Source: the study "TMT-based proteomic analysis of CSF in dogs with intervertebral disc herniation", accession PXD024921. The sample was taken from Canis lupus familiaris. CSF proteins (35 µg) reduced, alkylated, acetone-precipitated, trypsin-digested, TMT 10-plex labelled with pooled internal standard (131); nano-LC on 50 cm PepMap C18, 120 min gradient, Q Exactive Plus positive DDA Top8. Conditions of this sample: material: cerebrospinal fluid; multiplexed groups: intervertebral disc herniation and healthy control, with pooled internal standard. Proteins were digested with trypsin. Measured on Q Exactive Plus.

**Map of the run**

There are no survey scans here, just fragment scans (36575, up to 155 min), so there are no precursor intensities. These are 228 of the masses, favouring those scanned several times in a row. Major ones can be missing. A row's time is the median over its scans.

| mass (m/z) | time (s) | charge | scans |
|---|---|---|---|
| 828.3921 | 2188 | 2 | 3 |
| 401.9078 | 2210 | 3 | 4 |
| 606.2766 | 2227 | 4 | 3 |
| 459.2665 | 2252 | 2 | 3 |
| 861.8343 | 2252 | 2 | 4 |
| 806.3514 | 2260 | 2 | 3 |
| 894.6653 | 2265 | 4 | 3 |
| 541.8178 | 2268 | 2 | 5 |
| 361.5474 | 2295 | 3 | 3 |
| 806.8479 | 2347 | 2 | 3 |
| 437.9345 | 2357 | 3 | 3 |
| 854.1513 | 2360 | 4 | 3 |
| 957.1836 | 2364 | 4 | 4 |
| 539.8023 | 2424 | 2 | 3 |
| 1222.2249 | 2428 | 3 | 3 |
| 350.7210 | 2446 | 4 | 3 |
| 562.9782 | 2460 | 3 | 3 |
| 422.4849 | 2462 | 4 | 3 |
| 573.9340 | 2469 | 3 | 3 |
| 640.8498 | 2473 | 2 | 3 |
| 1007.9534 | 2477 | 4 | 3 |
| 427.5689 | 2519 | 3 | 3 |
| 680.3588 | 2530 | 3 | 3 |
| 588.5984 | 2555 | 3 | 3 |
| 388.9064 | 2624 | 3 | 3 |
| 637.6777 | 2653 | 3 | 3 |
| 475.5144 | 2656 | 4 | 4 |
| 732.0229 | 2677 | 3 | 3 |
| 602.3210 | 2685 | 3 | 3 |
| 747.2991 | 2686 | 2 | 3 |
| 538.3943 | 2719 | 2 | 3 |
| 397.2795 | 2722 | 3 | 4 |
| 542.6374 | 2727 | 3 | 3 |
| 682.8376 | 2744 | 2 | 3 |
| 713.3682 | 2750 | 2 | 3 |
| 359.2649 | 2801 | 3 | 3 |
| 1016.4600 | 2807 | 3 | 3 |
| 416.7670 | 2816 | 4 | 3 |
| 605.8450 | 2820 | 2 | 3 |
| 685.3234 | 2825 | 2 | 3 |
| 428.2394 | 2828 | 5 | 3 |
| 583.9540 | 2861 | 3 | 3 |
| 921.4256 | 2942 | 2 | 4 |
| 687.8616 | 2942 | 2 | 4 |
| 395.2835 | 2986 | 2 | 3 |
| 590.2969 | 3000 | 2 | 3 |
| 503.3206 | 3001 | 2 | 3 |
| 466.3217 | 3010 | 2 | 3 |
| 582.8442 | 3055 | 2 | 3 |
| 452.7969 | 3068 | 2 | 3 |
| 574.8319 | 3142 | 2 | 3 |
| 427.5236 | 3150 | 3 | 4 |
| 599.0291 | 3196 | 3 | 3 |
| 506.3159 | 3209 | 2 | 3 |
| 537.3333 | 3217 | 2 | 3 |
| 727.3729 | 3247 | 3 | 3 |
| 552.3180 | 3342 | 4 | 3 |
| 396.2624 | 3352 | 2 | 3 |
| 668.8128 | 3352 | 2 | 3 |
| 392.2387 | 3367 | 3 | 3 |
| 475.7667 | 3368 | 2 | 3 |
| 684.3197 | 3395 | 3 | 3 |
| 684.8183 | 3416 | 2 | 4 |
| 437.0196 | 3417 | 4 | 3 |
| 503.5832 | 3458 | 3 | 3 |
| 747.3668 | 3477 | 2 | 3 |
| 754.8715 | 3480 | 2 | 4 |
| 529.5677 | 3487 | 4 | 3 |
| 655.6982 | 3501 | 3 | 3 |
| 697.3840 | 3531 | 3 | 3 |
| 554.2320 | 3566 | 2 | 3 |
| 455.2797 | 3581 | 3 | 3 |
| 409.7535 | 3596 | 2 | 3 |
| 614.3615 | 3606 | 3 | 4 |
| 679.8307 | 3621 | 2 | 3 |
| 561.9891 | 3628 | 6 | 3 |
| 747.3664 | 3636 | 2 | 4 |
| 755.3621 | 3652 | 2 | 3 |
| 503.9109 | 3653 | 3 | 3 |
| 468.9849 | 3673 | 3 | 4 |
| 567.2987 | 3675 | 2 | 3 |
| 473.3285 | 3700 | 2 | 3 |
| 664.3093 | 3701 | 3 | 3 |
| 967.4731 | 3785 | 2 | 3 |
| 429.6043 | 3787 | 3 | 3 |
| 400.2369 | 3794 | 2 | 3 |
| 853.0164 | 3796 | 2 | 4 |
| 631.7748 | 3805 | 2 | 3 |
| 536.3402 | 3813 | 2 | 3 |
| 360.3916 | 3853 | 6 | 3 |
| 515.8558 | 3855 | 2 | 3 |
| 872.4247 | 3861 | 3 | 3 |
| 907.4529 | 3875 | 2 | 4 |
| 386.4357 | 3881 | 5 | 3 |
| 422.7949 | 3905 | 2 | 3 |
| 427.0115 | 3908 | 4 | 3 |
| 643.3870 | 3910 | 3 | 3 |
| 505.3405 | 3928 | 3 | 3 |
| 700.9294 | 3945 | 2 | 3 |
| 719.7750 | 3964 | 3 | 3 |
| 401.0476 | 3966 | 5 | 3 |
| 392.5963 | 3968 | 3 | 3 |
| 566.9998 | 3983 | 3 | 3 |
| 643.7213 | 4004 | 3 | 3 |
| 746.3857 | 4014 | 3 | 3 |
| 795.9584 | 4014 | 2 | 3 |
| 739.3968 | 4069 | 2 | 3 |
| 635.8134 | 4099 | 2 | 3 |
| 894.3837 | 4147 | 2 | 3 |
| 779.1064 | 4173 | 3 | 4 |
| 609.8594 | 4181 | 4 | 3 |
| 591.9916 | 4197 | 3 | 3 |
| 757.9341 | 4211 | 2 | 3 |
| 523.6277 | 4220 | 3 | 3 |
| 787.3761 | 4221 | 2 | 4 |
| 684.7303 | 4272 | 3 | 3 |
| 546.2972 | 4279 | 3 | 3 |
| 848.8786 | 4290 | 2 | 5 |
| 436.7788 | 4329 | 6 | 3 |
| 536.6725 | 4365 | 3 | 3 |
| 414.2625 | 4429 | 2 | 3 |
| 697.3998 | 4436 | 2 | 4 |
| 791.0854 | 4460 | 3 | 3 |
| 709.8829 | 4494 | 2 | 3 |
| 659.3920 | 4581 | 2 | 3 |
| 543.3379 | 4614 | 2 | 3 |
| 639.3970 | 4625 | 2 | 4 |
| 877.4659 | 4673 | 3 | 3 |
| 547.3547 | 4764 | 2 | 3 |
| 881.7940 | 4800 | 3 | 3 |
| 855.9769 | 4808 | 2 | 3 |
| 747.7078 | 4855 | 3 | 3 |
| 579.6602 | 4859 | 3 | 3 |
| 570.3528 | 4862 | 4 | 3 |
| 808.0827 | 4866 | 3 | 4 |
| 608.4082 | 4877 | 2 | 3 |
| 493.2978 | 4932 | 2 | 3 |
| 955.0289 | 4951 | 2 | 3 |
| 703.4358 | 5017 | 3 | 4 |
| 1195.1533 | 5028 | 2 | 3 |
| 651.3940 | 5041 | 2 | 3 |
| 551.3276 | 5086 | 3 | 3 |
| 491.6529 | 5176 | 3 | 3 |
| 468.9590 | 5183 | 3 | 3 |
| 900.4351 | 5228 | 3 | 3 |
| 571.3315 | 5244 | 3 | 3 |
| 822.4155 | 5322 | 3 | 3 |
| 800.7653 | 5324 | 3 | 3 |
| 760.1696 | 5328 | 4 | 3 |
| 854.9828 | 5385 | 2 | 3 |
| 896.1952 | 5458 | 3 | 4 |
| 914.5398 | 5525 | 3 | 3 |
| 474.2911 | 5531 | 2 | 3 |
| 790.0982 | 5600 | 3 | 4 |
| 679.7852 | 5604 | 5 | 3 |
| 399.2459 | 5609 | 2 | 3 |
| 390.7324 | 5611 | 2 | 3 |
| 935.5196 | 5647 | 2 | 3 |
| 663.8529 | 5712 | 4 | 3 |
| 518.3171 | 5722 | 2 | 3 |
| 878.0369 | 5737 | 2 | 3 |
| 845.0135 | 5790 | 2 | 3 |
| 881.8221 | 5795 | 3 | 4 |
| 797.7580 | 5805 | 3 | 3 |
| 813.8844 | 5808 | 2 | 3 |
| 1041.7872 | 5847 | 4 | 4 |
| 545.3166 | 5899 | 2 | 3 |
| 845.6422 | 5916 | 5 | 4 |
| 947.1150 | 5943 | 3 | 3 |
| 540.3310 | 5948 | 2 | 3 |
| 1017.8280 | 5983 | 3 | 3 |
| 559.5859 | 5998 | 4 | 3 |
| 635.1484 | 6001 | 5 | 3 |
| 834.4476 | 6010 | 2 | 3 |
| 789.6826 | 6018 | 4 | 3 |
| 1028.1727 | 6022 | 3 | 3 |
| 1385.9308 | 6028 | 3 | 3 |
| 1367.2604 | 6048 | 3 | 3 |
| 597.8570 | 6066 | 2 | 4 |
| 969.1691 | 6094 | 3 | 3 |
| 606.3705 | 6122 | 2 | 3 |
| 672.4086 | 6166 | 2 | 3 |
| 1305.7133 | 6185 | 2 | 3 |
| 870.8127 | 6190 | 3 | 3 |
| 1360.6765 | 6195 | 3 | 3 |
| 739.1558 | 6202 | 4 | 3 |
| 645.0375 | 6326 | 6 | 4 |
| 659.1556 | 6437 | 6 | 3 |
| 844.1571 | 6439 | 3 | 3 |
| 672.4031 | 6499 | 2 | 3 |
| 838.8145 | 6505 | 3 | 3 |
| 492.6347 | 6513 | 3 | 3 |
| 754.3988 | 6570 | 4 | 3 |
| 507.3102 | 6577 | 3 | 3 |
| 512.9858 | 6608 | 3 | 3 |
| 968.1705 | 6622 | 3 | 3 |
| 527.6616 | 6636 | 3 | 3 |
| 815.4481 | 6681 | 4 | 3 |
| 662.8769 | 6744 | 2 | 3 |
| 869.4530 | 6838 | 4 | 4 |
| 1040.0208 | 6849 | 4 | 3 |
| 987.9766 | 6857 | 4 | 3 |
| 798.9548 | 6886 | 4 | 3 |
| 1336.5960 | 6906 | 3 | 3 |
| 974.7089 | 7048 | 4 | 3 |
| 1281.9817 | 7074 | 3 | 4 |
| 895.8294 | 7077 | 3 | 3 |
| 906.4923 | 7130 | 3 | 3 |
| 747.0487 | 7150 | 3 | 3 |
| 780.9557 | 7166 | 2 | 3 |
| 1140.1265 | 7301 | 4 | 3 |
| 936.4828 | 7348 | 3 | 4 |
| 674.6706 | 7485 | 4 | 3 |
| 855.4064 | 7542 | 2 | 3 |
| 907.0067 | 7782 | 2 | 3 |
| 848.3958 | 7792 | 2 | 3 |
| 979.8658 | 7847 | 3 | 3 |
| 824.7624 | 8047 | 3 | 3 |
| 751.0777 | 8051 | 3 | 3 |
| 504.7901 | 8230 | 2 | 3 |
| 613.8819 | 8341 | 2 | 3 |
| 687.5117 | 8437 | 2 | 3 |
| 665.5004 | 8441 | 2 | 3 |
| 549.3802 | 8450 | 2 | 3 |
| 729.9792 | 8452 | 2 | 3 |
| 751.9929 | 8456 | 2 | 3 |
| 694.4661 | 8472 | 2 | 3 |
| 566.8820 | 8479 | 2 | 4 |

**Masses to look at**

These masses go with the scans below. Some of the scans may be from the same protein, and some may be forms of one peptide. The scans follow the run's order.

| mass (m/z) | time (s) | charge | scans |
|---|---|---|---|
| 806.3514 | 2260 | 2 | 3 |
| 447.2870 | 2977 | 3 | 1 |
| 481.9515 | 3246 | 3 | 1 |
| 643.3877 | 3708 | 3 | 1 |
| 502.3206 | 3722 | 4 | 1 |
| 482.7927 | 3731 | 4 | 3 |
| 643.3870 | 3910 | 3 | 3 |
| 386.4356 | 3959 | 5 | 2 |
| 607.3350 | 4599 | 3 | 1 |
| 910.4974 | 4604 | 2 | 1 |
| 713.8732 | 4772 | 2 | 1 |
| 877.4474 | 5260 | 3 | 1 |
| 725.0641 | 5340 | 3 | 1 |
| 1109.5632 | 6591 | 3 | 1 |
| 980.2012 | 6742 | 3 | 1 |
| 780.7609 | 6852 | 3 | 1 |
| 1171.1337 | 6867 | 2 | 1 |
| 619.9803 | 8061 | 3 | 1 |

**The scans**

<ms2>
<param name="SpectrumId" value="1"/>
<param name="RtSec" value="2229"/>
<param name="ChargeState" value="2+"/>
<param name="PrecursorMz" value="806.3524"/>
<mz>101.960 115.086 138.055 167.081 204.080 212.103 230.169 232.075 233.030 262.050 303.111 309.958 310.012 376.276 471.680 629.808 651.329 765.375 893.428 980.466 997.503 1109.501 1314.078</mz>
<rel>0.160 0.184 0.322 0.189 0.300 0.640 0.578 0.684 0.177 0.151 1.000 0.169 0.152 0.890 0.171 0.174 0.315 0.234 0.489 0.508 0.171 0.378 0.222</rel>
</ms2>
Candidate: no reliable match

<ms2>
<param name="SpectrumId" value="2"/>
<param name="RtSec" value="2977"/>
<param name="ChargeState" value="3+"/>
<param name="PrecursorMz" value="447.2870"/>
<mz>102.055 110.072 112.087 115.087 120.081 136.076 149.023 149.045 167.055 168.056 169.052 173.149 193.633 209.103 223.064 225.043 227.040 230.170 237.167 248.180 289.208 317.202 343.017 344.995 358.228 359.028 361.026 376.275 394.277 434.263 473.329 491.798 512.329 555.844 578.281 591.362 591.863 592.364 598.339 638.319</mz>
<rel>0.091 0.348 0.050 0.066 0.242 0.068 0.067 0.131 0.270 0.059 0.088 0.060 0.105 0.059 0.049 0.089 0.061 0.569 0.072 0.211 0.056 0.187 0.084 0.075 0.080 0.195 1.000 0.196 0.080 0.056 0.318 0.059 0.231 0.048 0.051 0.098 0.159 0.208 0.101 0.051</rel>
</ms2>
Candidate: (tmt)-SPPSLRPK(tmt), high, 98%
From: Collagen alpha-2(I) chain (COL1A2, O46392)
Peak identities: {"376.275": "y1", "473.329": "y2", "237.167": "y2^2+", "512.329": "y7^2+", "317.202": "b1", "598.339": "b4", "434.263": "b6^2+", "289.208": "a1", "112.087": "imm(R-NH3)", "230.170": "whole tag"}

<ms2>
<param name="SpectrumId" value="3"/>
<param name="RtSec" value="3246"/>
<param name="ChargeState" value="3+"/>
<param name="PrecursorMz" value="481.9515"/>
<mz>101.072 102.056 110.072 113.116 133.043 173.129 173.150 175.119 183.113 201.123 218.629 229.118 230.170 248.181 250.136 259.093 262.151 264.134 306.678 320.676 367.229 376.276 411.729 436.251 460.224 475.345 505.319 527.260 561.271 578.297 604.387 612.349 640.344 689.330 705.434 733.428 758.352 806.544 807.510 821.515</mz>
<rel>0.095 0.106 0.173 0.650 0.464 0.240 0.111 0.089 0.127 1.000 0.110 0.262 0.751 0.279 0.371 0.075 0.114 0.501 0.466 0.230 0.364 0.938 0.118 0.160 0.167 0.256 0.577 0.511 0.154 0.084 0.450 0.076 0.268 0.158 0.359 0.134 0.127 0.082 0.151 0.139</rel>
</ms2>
Candidate: (tmt)-HC(cam)LVTVEK(tmt), high, 99%
From: Vitamin K-dependent protein S (A0A8C0NJL7)
Peak identities: {"376.276": "y1", "505.319": "y2", "604.387": "y3", "705.434": "y4", "367.229": "b1", "527.260": "b2", "264.134": "b2^2+", "640.344": "b3", "320.676": "b3^2+", "411.729": "b5-H2O^2+", "612.349": "a3", "102.056": "imm(E)", "110.072": "imm(H)", "133.043": "imm(C(cam))", "230.170": "whole tag"}

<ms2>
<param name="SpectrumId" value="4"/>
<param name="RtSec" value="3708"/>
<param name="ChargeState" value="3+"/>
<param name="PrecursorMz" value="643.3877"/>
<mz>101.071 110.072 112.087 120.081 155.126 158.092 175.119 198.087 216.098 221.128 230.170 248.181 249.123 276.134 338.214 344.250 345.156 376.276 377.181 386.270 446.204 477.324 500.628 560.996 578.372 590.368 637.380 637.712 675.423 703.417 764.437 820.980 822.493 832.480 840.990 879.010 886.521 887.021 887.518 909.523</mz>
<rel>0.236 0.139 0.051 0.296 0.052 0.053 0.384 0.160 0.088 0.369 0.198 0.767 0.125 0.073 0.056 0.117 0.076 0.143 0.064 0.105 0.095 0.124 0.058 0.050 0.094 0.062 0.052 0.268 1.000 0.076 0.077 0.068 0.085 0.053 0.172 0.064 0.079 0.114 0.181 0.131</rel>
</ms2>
Candidate: (tmt)-FTRN(deam)RHLTLTGLIR, low, 45%; alternatively something unlisted, low, 55%
From: C-1-tetrahydrofolate synthase, cytoplasmic (MTHFD1, A0A8C0QKM5), if the peptide is right
Peak identities: {"175.119": "y1", "590.368": "y10^2+", "764.437": "b11^2+", "820.980": "b12^2+", "158.092": "y1-NH3", "887.518": "b5-H2O", "637.380": "precursor-H2O^3+", "637.712": "precursor-NH3^3+", "110.072": "imm(H)", "112.087": "imm(R-NH3)", "120.081": "imm(F)", "230.170": "whole tag"}

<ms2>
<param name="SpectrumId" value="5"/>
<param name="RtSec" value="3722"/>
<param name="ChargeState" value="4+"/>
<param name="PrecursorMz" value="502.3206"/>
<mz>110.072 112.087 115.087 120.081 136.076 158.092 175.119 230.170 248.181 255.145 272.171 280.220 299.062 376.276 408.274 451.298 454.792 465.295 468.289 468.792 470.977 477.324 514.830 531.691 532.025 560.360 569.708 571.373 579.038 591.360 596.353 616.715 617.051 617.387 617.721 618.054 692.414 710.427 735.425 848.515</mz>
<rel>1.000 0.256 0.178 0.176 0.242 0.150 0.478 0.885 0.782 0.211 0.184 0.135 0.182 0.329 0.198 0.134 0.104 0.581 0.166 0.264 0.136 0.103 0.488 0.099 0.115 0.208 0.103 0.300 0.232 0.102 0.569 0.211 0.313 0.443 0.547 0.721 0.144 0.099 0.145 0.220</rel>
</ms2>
Candidate: (tmt)-K(tmt)VENVLIRPINPR, high, 99%
From: Vitamin K-dependent protein S (A0A8C0NJL7)
Peak identities: {"175.119": "y1", "272.171": "y2", "596.353": "y5", "710.427": "y12^2+", "408.274": "b3^2+", "465.295": "b4^2+", "514.830": "b5^2+", "571.373": "b6^2+", "470.977": "b8^3+", "579.038": "b11^3+", "158.092": "y1-NH3", "255.145": "y2-NH3", "735.425": "y6-NH3", "848.515": "y7-NH3", "112.087": "imm(R-NH3)", "230.170": "whole tag"}

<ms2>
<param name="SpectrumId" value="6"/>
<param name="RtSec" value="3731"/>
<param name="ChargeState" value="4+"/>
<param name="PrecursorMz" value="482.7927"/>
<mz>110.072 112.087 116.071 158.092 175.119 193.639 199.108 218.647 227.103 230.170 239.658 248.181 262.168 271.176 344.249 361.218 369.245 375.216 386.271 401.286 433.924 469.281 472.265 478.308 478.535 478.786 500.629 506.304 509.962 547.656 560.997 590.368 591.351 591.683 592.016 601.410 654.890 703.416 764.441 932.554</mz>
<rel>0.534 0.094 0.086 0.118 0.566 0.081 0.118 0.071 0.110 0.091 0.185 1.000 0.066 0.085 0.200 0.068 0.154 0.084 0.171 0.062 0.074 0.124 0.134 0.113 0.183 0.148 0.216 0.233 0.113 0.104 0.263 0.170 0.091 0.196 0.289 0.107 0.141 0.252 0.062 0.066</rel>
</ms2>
Candidate: unknown

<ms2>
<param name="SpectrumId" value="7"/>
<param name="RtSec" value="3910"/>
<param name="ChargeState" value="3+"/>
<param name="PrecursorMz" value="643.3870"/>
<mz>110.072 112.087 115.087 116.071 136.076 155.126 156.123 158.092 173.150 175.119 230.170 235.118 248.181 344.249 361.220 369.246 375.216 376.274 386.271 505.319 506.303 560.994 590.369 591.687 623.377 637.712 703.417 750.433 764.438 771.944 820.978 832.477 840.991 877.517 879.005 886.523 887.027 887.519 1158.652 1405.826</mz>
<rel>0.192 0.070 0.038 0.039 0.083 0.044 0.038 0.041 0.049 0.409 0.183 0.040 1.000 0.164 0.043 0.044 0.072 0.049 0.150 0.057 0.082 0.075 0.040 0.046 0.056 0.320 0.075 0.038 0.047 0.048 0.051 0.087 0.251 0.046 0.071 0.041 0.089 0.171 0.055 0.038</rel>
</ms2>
Candidate: (tmt)-FTRN(deam)RHLTLTGLIR, very low, 35%; alternatively something unlisted, medium, 65%
From: C-1-tetrahydrofolate synthase, cytoplasmic (MTHFD1, A0A8C0QKM5), if the peptide is right
Peak identities: {"175.119": "y1", "590.369": "y10^2+", "375.216": "b4^2+", "764.438": "b11^2+", "820.978": "b12^2+", "877.517": "b13^2+", "158.092": "y1-NH3", "887.519": "b5-H2O", "637.712": "precursor-NH3^3+", "110.072": "imm(H)", "112.087": "imm(R-NH3)", "230.170": "whole tag"}

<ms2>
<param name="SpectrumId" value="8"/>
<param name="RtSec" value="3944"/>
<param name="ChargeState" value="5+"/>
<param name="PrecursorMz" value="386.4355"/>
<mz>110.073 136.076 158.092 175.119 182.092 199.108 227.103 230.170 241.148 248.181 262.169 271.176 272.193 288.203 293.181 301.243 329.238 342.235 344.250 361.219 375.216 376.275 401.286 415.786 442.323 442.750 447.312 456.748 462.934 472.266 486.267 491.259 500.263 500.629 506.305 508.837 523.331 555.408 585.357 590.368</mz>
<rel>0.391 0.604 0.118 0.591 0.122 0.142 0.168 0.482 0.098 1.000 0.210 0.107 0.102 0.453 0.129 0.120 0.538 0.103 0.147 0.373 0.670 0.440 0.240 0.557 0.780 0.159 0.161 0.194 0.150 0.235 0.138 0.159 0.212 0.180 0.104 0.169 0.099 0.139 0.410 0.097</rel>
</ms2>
Candidate: (tmt)-FTRNRHLTLTGLIR with an M+1 precursor, very low, 15%; alternatively (tmt)-FTRN(deam)RHLTLTGLIR, very low, 10%; alternatively (tmt)-VITAIDQDK(tmt)GRPR with an M+1 precursor, very low, 10%; alternatively something unlisted, medium, 65%
From: C-1-tetrahydrofolate synthase, cytoplasmic (MTHFD1, A0A8C0QKM5), if the peptide is right
Peak identities (top candidate): {"175.119": "y1", "288.203": "y2", "401.286": "y3", "590.368": "y10^2+", "158.092": "y1-NH3", "271.176": "y2-NH3", "110.073": "imm(H)", "230.170": "whole tag"}

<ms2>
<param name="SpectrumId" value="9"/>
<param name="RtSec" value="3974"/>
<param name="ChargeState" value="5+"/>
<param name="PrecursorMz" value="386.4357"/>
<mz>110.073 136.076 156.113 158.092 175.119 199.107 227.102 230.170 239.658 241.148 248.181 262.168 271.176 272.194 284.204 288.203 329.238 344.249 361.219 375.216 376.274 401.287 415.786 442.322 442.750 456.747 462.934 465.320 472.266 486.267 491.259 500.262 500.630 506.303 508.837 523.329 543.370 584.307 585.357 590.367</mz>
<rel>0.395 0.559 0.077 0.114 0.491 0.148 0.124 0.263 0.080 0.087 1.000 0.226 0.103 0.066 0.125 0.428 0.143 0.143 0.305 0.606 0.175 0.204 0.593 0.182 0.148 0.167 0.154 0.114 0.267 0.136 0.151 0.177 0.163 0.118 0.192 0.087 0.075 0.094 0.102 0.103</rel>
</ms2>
Candidate: unknown

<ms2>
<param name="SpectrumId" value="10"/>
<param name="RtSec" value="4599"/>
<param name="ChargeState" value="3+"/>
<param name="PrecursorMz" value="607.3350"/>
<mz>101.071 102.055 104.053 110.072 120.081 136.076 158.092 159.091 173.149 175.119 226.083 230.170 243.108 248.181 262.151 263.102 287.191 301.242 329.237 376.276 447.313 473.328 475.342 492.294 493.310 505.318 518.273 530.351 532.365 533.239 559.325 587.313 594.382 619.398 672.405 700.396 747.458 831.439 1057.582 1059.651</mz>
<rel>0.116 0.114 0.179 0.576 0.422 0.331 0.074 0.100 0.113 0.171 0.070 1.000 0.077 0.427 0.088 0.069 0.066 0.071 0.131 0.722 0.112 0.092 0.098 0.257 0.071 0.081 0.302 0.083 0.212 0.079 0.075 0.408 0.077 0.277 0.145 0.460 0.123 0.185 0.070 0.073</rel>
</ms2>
Candidate: (tmt)-GWNLMNQGASGVK(tmt), high, 99%
From: Vitamin K-dependent protein S (A0A8C0NJL7)
Peak identities: {"376.276": "y1", "475.342": "y2", "532.365": "y3", "619.398": "y4", "747.458": "y6", "287.191": "b1", "587.313": "b3", "700.396": "b4", "831.439": "b5", "672.405": "a4", "101.071": "imm(Q)", "104.053": "imm(M)", "159.091": "imm(W)", "230.170": "whole tag"}

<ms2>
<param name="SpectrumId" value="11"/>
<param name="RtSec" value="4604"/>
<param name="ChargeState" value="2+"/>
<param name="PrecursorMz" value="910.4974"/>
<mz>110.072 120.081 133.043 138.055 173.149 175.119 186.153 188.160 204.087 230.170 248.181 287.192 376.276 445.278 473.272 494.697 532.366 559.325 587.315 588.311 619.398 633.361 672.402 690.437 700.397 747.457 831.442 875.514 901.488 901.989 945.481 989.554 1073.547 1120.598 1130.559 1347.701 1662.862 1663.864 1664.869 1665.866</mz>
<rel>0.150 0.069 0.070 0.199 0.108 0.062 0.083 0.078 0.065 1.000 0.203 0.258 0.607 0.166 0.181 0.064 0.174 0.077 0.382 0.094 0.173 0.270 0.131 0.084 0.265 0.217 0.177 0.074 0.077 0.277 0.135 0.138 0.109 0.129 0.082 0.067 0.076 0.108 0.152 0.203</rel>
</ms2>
Same neutral mass as scan 10, in a different charge state and at about the same time. Recurring here: scan 10's b1, b3, b4, b5, y1, y3, y4 and y6.
Candidate: (tmt)-GWNLMNQGASGVK(tmt), high, 99%
From: Vitamin K-dependent protein S (A0A8C0NJL7)
Peak identities: {"376.276": "y1", "532.366": "y3", "619.398": "y4", "690.437": "y5", "747.457": "y6", "875.514": "y7", "989.554": "y8", "1120.598": "y9", "287.192": "b1", "473.272": "b2", "587.315": "b3", "700.397": "b4", "831.442": "b5", "945.481": "b6", "1073.547": "b7", "1130.559": "b8", "445.278": "a2", "559.325": "a3", "672.402": "a4", "901.488": "precursor-H2O^2+", "901.989": "precursor-NH3^2+", "230.170": "whole tag"}

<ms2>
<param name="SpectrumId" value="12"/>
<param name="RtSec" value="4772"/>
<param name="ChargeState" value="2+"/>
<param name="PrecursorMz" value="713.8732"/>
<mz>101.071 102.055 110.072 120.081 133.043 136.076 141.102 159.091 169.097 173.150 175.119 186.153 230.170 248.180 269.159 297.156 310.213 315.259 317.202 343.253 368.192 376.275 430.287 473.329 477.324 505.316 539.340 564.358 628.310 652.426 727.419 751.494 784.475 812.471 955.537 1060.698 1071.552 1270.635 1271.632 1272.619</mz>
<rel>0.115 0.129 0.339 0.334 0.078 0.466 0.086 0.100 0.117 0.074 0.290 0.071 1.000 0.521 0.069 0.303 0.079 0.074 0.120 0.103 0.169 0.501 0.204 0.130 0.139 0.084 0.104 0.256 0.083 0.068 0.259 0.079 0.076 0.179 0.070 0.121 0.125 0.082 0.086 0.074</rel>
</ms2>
Candidate: (tmt)-EMATQLAFMR, low, 60%; alternatively something unlisted, low, 40%
From: Collagen alpha-2(I) chain (COL1A2, O46392), if the peptide is right
Peak identities: {"175.119": "y1", "101.071": "imm(Q)", "102.055": "imm(E)", "120.081": "imm(F)", "230.170": "whole tag"}

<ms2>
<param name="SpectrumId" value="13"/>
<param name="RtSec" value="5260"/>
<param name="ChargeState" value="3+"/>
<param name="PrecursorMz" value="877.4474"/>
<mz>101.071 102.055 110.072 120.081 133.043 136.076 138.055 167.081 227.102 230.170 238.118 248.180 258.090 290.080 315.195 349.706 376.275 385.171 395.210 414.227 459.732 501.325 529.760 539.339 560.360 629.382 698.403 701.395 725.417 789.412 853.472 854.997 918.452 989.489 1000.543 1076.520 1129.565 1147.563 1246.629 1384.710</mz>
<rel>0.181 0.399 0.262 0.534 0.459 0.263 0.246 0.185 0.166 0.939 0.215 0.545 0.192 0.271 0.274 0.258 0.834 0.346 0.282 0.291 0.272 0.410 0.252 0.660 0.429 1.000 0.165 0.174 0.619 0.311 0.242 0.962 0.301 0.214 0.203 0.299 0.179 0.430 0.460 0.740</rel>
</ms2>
Candidate: (tmt)-GTLQC(cam)EASAVPSAEFQWYK(tmt), high, 99%
From: Neurotrimin (NTM, A0A8C0M2E2)
Peak identities: {"376.275": "y1", "539.339": "y2", "725.417": "y3", "853.472": "y4", "1000.543": "y5", "1384.710": "y9", "501.325": "b3", "629.382": "b4", "789.412": "b5", "918.452": "b6", "989.489": "b7", "1076.520": "b8", "1147.563": "b9", "1246.629": "b10", "290.080": "int C(cam)E", "385.171": "int PSAE", "101.071": "imm(Q)", "102.055": "imm(E)", "120.081": "imm(F)", "133.043": "imm(C(cam))", "136.076": "imm(Y)", "230.170": "whole tag"}

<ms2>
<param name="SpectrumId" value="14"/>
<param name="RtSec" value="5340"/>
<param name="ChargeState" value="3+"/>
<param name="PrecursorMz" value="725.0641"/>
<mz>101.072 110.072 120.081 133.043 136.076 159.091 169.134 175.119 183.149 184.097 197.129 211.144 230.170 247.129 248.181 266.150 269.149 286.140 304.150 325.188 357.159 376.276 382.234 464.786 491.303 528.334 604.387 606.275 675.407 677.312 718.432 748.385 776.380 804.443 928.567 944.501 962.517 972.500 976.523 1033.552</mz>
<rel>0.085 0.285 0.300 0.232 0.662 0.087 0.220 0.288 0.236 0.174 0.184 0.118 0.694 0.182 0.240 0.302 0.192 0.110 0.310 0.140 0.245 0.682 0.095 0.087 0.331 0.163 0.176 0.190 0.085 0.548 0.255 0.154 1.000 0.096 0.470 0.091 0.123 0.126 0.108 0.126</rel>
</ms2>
Candidate: (tmt)-SC(cam)EAVPVC(cam)LPLNLDK(tmt), high, 99%
From: Vitamin K-dependent protein S (A0A8C0NJL7)
Peak identities: {"376.276": "y1", "491.303": "y2", "604.387": "y3", "718.432": "y4", "928.567": "y6", "464.786": "y6^2+", "606.275": "b3", "677.312": "b4", "776.380": "b5", "972.500": "b7", "748.385": "a5", "944.501": "a7", "325.188": "int PLN", "357.159": "int PVC(cam)", "133.043": "imm(C(cam))", "230.170": "whole tag"}

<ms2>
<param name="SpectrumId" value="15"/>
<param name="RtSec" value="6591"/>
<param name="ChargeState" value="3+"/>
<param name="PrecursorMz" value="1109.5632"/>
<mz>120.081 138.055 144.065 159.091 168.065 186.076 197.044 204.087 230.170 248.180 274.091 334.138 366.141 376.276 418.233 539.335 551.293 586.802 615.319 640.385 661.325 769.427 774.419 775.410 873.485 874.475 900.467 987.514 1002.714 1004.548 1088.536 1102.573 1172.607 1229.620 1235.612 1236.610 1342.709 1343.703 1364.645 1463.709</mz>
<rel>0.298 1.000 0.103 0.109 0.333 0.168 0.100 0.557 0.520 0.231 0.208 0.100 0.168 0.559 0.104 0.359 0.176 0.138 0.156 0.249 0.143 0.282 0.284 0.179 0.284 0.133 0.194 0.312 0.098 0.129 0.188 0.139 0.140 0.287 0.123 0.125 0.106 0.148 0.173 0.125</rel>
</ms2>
Candidate: (tmt)-GMWGLVNNAGISTFGEVEFTSMETYK(tmt), fairly high, 90%
From: D-beta-hydroxybutyrate dehydrogenase, mitochondrial (BDH1, A0A8P0TKP9)
Peak identities: {"376.276": "y1", "539.335": "y2", "640.385": "y3", "769.427": "y4", "900.467": "y5", "1088.536": "y7", "1235.612": "y8", "1364.645": "y9", "1463.709": "y10", "418.233": "b2", "661.325": "b4", "774.419": "b5", "873.485": "b6", "987.514": "b7", "1172.607": "b9", "1229.620": "b10", "1342.709": "b11", "334.138": "int FGE", "120.081": "imm(F)", "159.091": "imm(W)", "230.170": "whole tag", "1236.610": "y8 13C", "1343.703": "b11 13C"}

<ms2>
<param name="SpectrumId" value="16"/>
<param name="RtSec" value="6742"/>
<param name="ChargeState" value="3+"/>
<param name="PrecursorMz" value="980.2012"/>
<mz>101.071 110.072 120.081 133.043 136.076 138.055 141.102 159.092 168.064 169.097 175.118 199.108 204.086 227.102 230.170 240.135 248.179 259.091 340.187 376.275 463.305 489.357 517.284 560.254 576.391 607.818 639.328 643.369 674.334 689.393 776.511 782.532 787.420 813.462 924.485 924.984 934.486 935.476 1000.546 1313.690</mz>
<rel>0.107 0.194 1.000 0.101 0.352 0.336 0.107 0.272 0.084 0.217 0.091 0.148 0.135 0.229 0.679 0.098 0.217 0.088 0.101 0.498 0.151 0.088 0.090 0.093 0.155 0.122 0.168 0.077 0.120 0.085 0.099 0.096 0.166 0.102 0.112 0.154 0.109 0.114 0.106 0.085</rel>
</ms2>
Candidate: (tmt)-AINN(deam)GLWNTVSVEELEYSISIK(tmt), medium, 75%; alternatively (tmt)-AIN(deam)NGLWNTVSVEELEYSISIK(tmt), very low, 10%; alternatively something unlisted, very low, 15%
Localization is not certain.
From: Vitamin K-dependent protein S (A0A8C0NJL7)
Peak identities (top candidate): {"376.275": "y1", "489.357": "y2", "576.391": "y3", "776.511": "y5", "643.369": "b4", "813.462": "b6", "1313.690": "b10", "136.076": "imm(Y)", "159.092": "imm(W)", "230.170": "whole tag"}

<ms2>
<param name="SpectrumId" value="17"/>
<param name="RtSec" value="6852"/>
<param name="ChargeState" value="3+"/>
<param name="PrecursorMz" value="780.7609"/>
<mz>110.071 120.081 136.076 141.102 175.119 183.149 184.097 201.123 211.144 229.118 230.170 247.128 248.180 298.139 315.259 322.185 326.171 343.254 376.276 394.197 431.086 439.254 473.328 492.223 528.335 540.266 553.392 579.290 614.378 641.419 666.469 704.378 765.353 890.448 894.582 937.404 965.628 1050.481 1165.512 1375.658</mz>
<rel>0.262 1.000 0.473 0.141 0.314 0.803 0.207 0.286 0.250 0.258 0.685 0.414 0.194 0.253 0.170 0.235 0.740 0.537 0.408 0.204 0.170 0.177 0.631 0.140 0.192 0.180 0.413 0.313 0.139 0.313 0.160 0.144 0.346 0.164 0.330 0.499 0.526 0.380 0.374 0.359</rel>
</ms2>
Candidate: (tmt)-LPILDIAPLDIGDADQEFR, high, 99%
From: Collagen alpha-2(I) chain (COL1A2, O46392)
Peak identities: {"175.119": "y1", "322.185": "y2", "579.290": "y4", "765.353": "y6", "937.404": "y8", "1050.481": "y9", "1165.512": "y10", "1375.658": "y12", "343.254": "b1", "553.392": "b3", "666.469": "b4", "894.582": "b6", "965.628": "b7", "315.259": "a1", "183.149": "int PI-CO", "201.123": "int LD-CO", "211.144": "int PI", "229.118": "int LD", "326.171": "int PLD", "439.254": "int PILD", "120.081": "imm(F)", "230.170": "whole tag"}

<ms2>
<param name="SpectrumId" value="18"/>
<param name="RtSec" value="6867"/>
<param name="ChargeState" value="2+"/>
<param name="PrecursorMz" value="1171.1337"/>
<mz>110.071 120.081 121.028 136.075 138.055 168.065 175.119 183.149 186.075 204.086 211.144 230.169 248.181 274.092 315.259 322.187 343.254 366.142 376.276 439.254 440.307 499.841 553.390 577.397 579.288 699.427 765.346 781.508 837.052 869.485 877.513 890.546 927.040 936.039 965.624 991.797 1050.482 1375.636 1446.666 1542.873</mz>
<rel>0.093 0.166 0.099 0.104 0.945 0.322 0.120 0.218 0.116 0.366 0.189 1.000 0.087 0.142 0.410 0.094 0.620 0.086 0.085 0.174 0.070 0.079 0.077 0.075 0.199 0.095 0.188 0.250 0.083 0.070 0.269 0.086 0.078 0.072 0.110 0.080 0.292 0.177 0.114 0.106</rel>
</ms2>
Candidate: (tmt)-LPILDIAPLDIGDADQEFR with an M+1 precursor, high, 99%
From: Collagen alpha-2(I) chain (COL1A2, O46392)
Peak identities: {"175.119": "y1", "322.187": "y2", "579.288": "y4", "765.346": "y6", "1050.482": "y9", "1375.636": "y12", "343.254": "b1", "440.307": "b2", "553.390": "b3", "781.508": "b5", "965.624": "b7", "315.259": "a1", "439.254": "int PILD", "120.081": "imm(F)", "230.169": "whole tag"}

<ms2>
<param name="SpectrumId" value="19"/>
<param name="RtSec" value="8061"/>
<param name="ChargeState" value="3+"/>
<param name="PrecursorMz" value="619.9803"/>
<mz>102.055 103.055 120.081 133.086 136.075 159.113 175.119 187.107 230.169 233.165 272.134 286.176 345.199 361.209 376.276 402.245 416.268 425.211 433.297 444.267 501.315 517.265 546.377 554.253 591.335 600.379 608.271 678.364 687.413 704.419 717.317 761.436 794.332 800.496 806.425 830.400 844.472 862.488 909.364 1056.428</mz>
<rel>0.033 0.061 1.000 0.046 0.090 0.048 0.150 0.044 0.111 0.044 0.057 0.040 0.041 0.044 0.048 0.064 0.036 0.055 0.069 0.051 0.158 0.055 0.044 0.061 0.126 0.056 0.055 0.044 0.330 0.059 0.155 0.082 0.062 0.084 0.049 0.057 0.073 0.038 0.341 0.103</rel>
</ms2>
Candidate: not identified

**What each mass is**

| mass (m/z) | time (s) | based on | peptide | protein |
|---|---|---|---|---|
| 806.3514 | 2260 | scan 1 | unlabelled | - |
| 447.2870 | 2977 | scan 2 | (tmt)-SPPSLRPK(tmt) | COL1A2 |
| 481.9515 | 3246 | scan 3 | (tmt)-HC(cam)LVTVEK(tmt) | Vitamin K-dependent protein S (A0A8C0NJL7) |
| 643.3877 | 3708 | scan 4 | (tmt)-FTRN(deam)RHLTLTGLIR (only a guess) | MTHFD1, if the peptide is right |
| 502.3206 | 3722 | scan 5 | (tmt)-K(tmt)VENVLIRPINPR | Vitamin K-dependent protein S (A0A8C0NJL7) |
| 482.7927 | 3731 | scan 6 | unlabelled | - |
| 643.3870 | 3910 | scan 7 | (tmt)-FTRN(deam)RHLTLTGLIR (only a guess) | MTHFD1, if the peptide is right |
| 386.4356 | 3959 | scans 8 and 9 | (tmt)-FTRNRHLTLTGLIR with an M+1 precursor (only a guess) | MTHFD1, if the peptide is right |
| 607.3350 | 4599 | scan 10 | (tmt)-GWNLMNQGASGVK(tmt) | Vitamin K-dependent protein S (A0A8C0NJL7) |
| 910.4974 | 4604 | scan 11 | (tmt)-GWNLMNQGASGVK(tmt) | Vitamin K-dependent protein S (A0A8C0NJL7) |
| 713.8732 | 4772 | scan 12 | (tmt)-EMATQLAFMR (uncertain) | COL1A2, if the peptide is right |
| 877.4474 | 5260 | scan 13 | (tmt)-GTLQC(cam)EASAVPSAEFQWYK(tmt) | NTM |
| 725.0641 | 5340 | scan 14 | (tmt)-SC(cam)EAVPVC(cam)LPLNLDK(tmt) | Vitamin K-dependent protein S (A0A8C0NJL7) |
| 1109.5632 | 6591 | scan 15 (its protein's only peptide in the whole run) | (tmt)-GMWGLVNNAGISTFGEVEFTSMETYK(tmt) | BDH1 (rests on one peptide) |
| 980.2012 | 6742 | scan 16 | (tmt)-AINN(deam)GLWNTVSVEELEYSISIK(tmt) (site uncertain) | Vitamin K-dependent protein S (A0A8C0NJL7) |
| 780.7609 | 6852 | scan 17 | (tmt)-LPILDIAPLDIGDADQEFR | COL1A2 |
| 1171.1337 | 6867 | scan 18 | (tmt)-LPILDIAPLDIGDADQEFR with an M+1 precursor | COL1A2 |
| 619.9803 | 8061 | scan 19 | unlabelled | - |

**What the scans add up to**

- Scans 2, 17 and 18: 2 peptides of Collagen alpha-2(I) chain (COL1A2, O46392). These scans cover residues 1124-1131 and 1339-1357 of its 1366 residues. Scan 12 may belong here too.
- Scans 3, 5, 10, 11, 14 and 16: 5 peptides of Vitamin K-dependent protein S (A0A8C0NJL7). These scans cover residues 288-302, 384-405, 440-452, 459-471 and 481-488 of its 684 residues.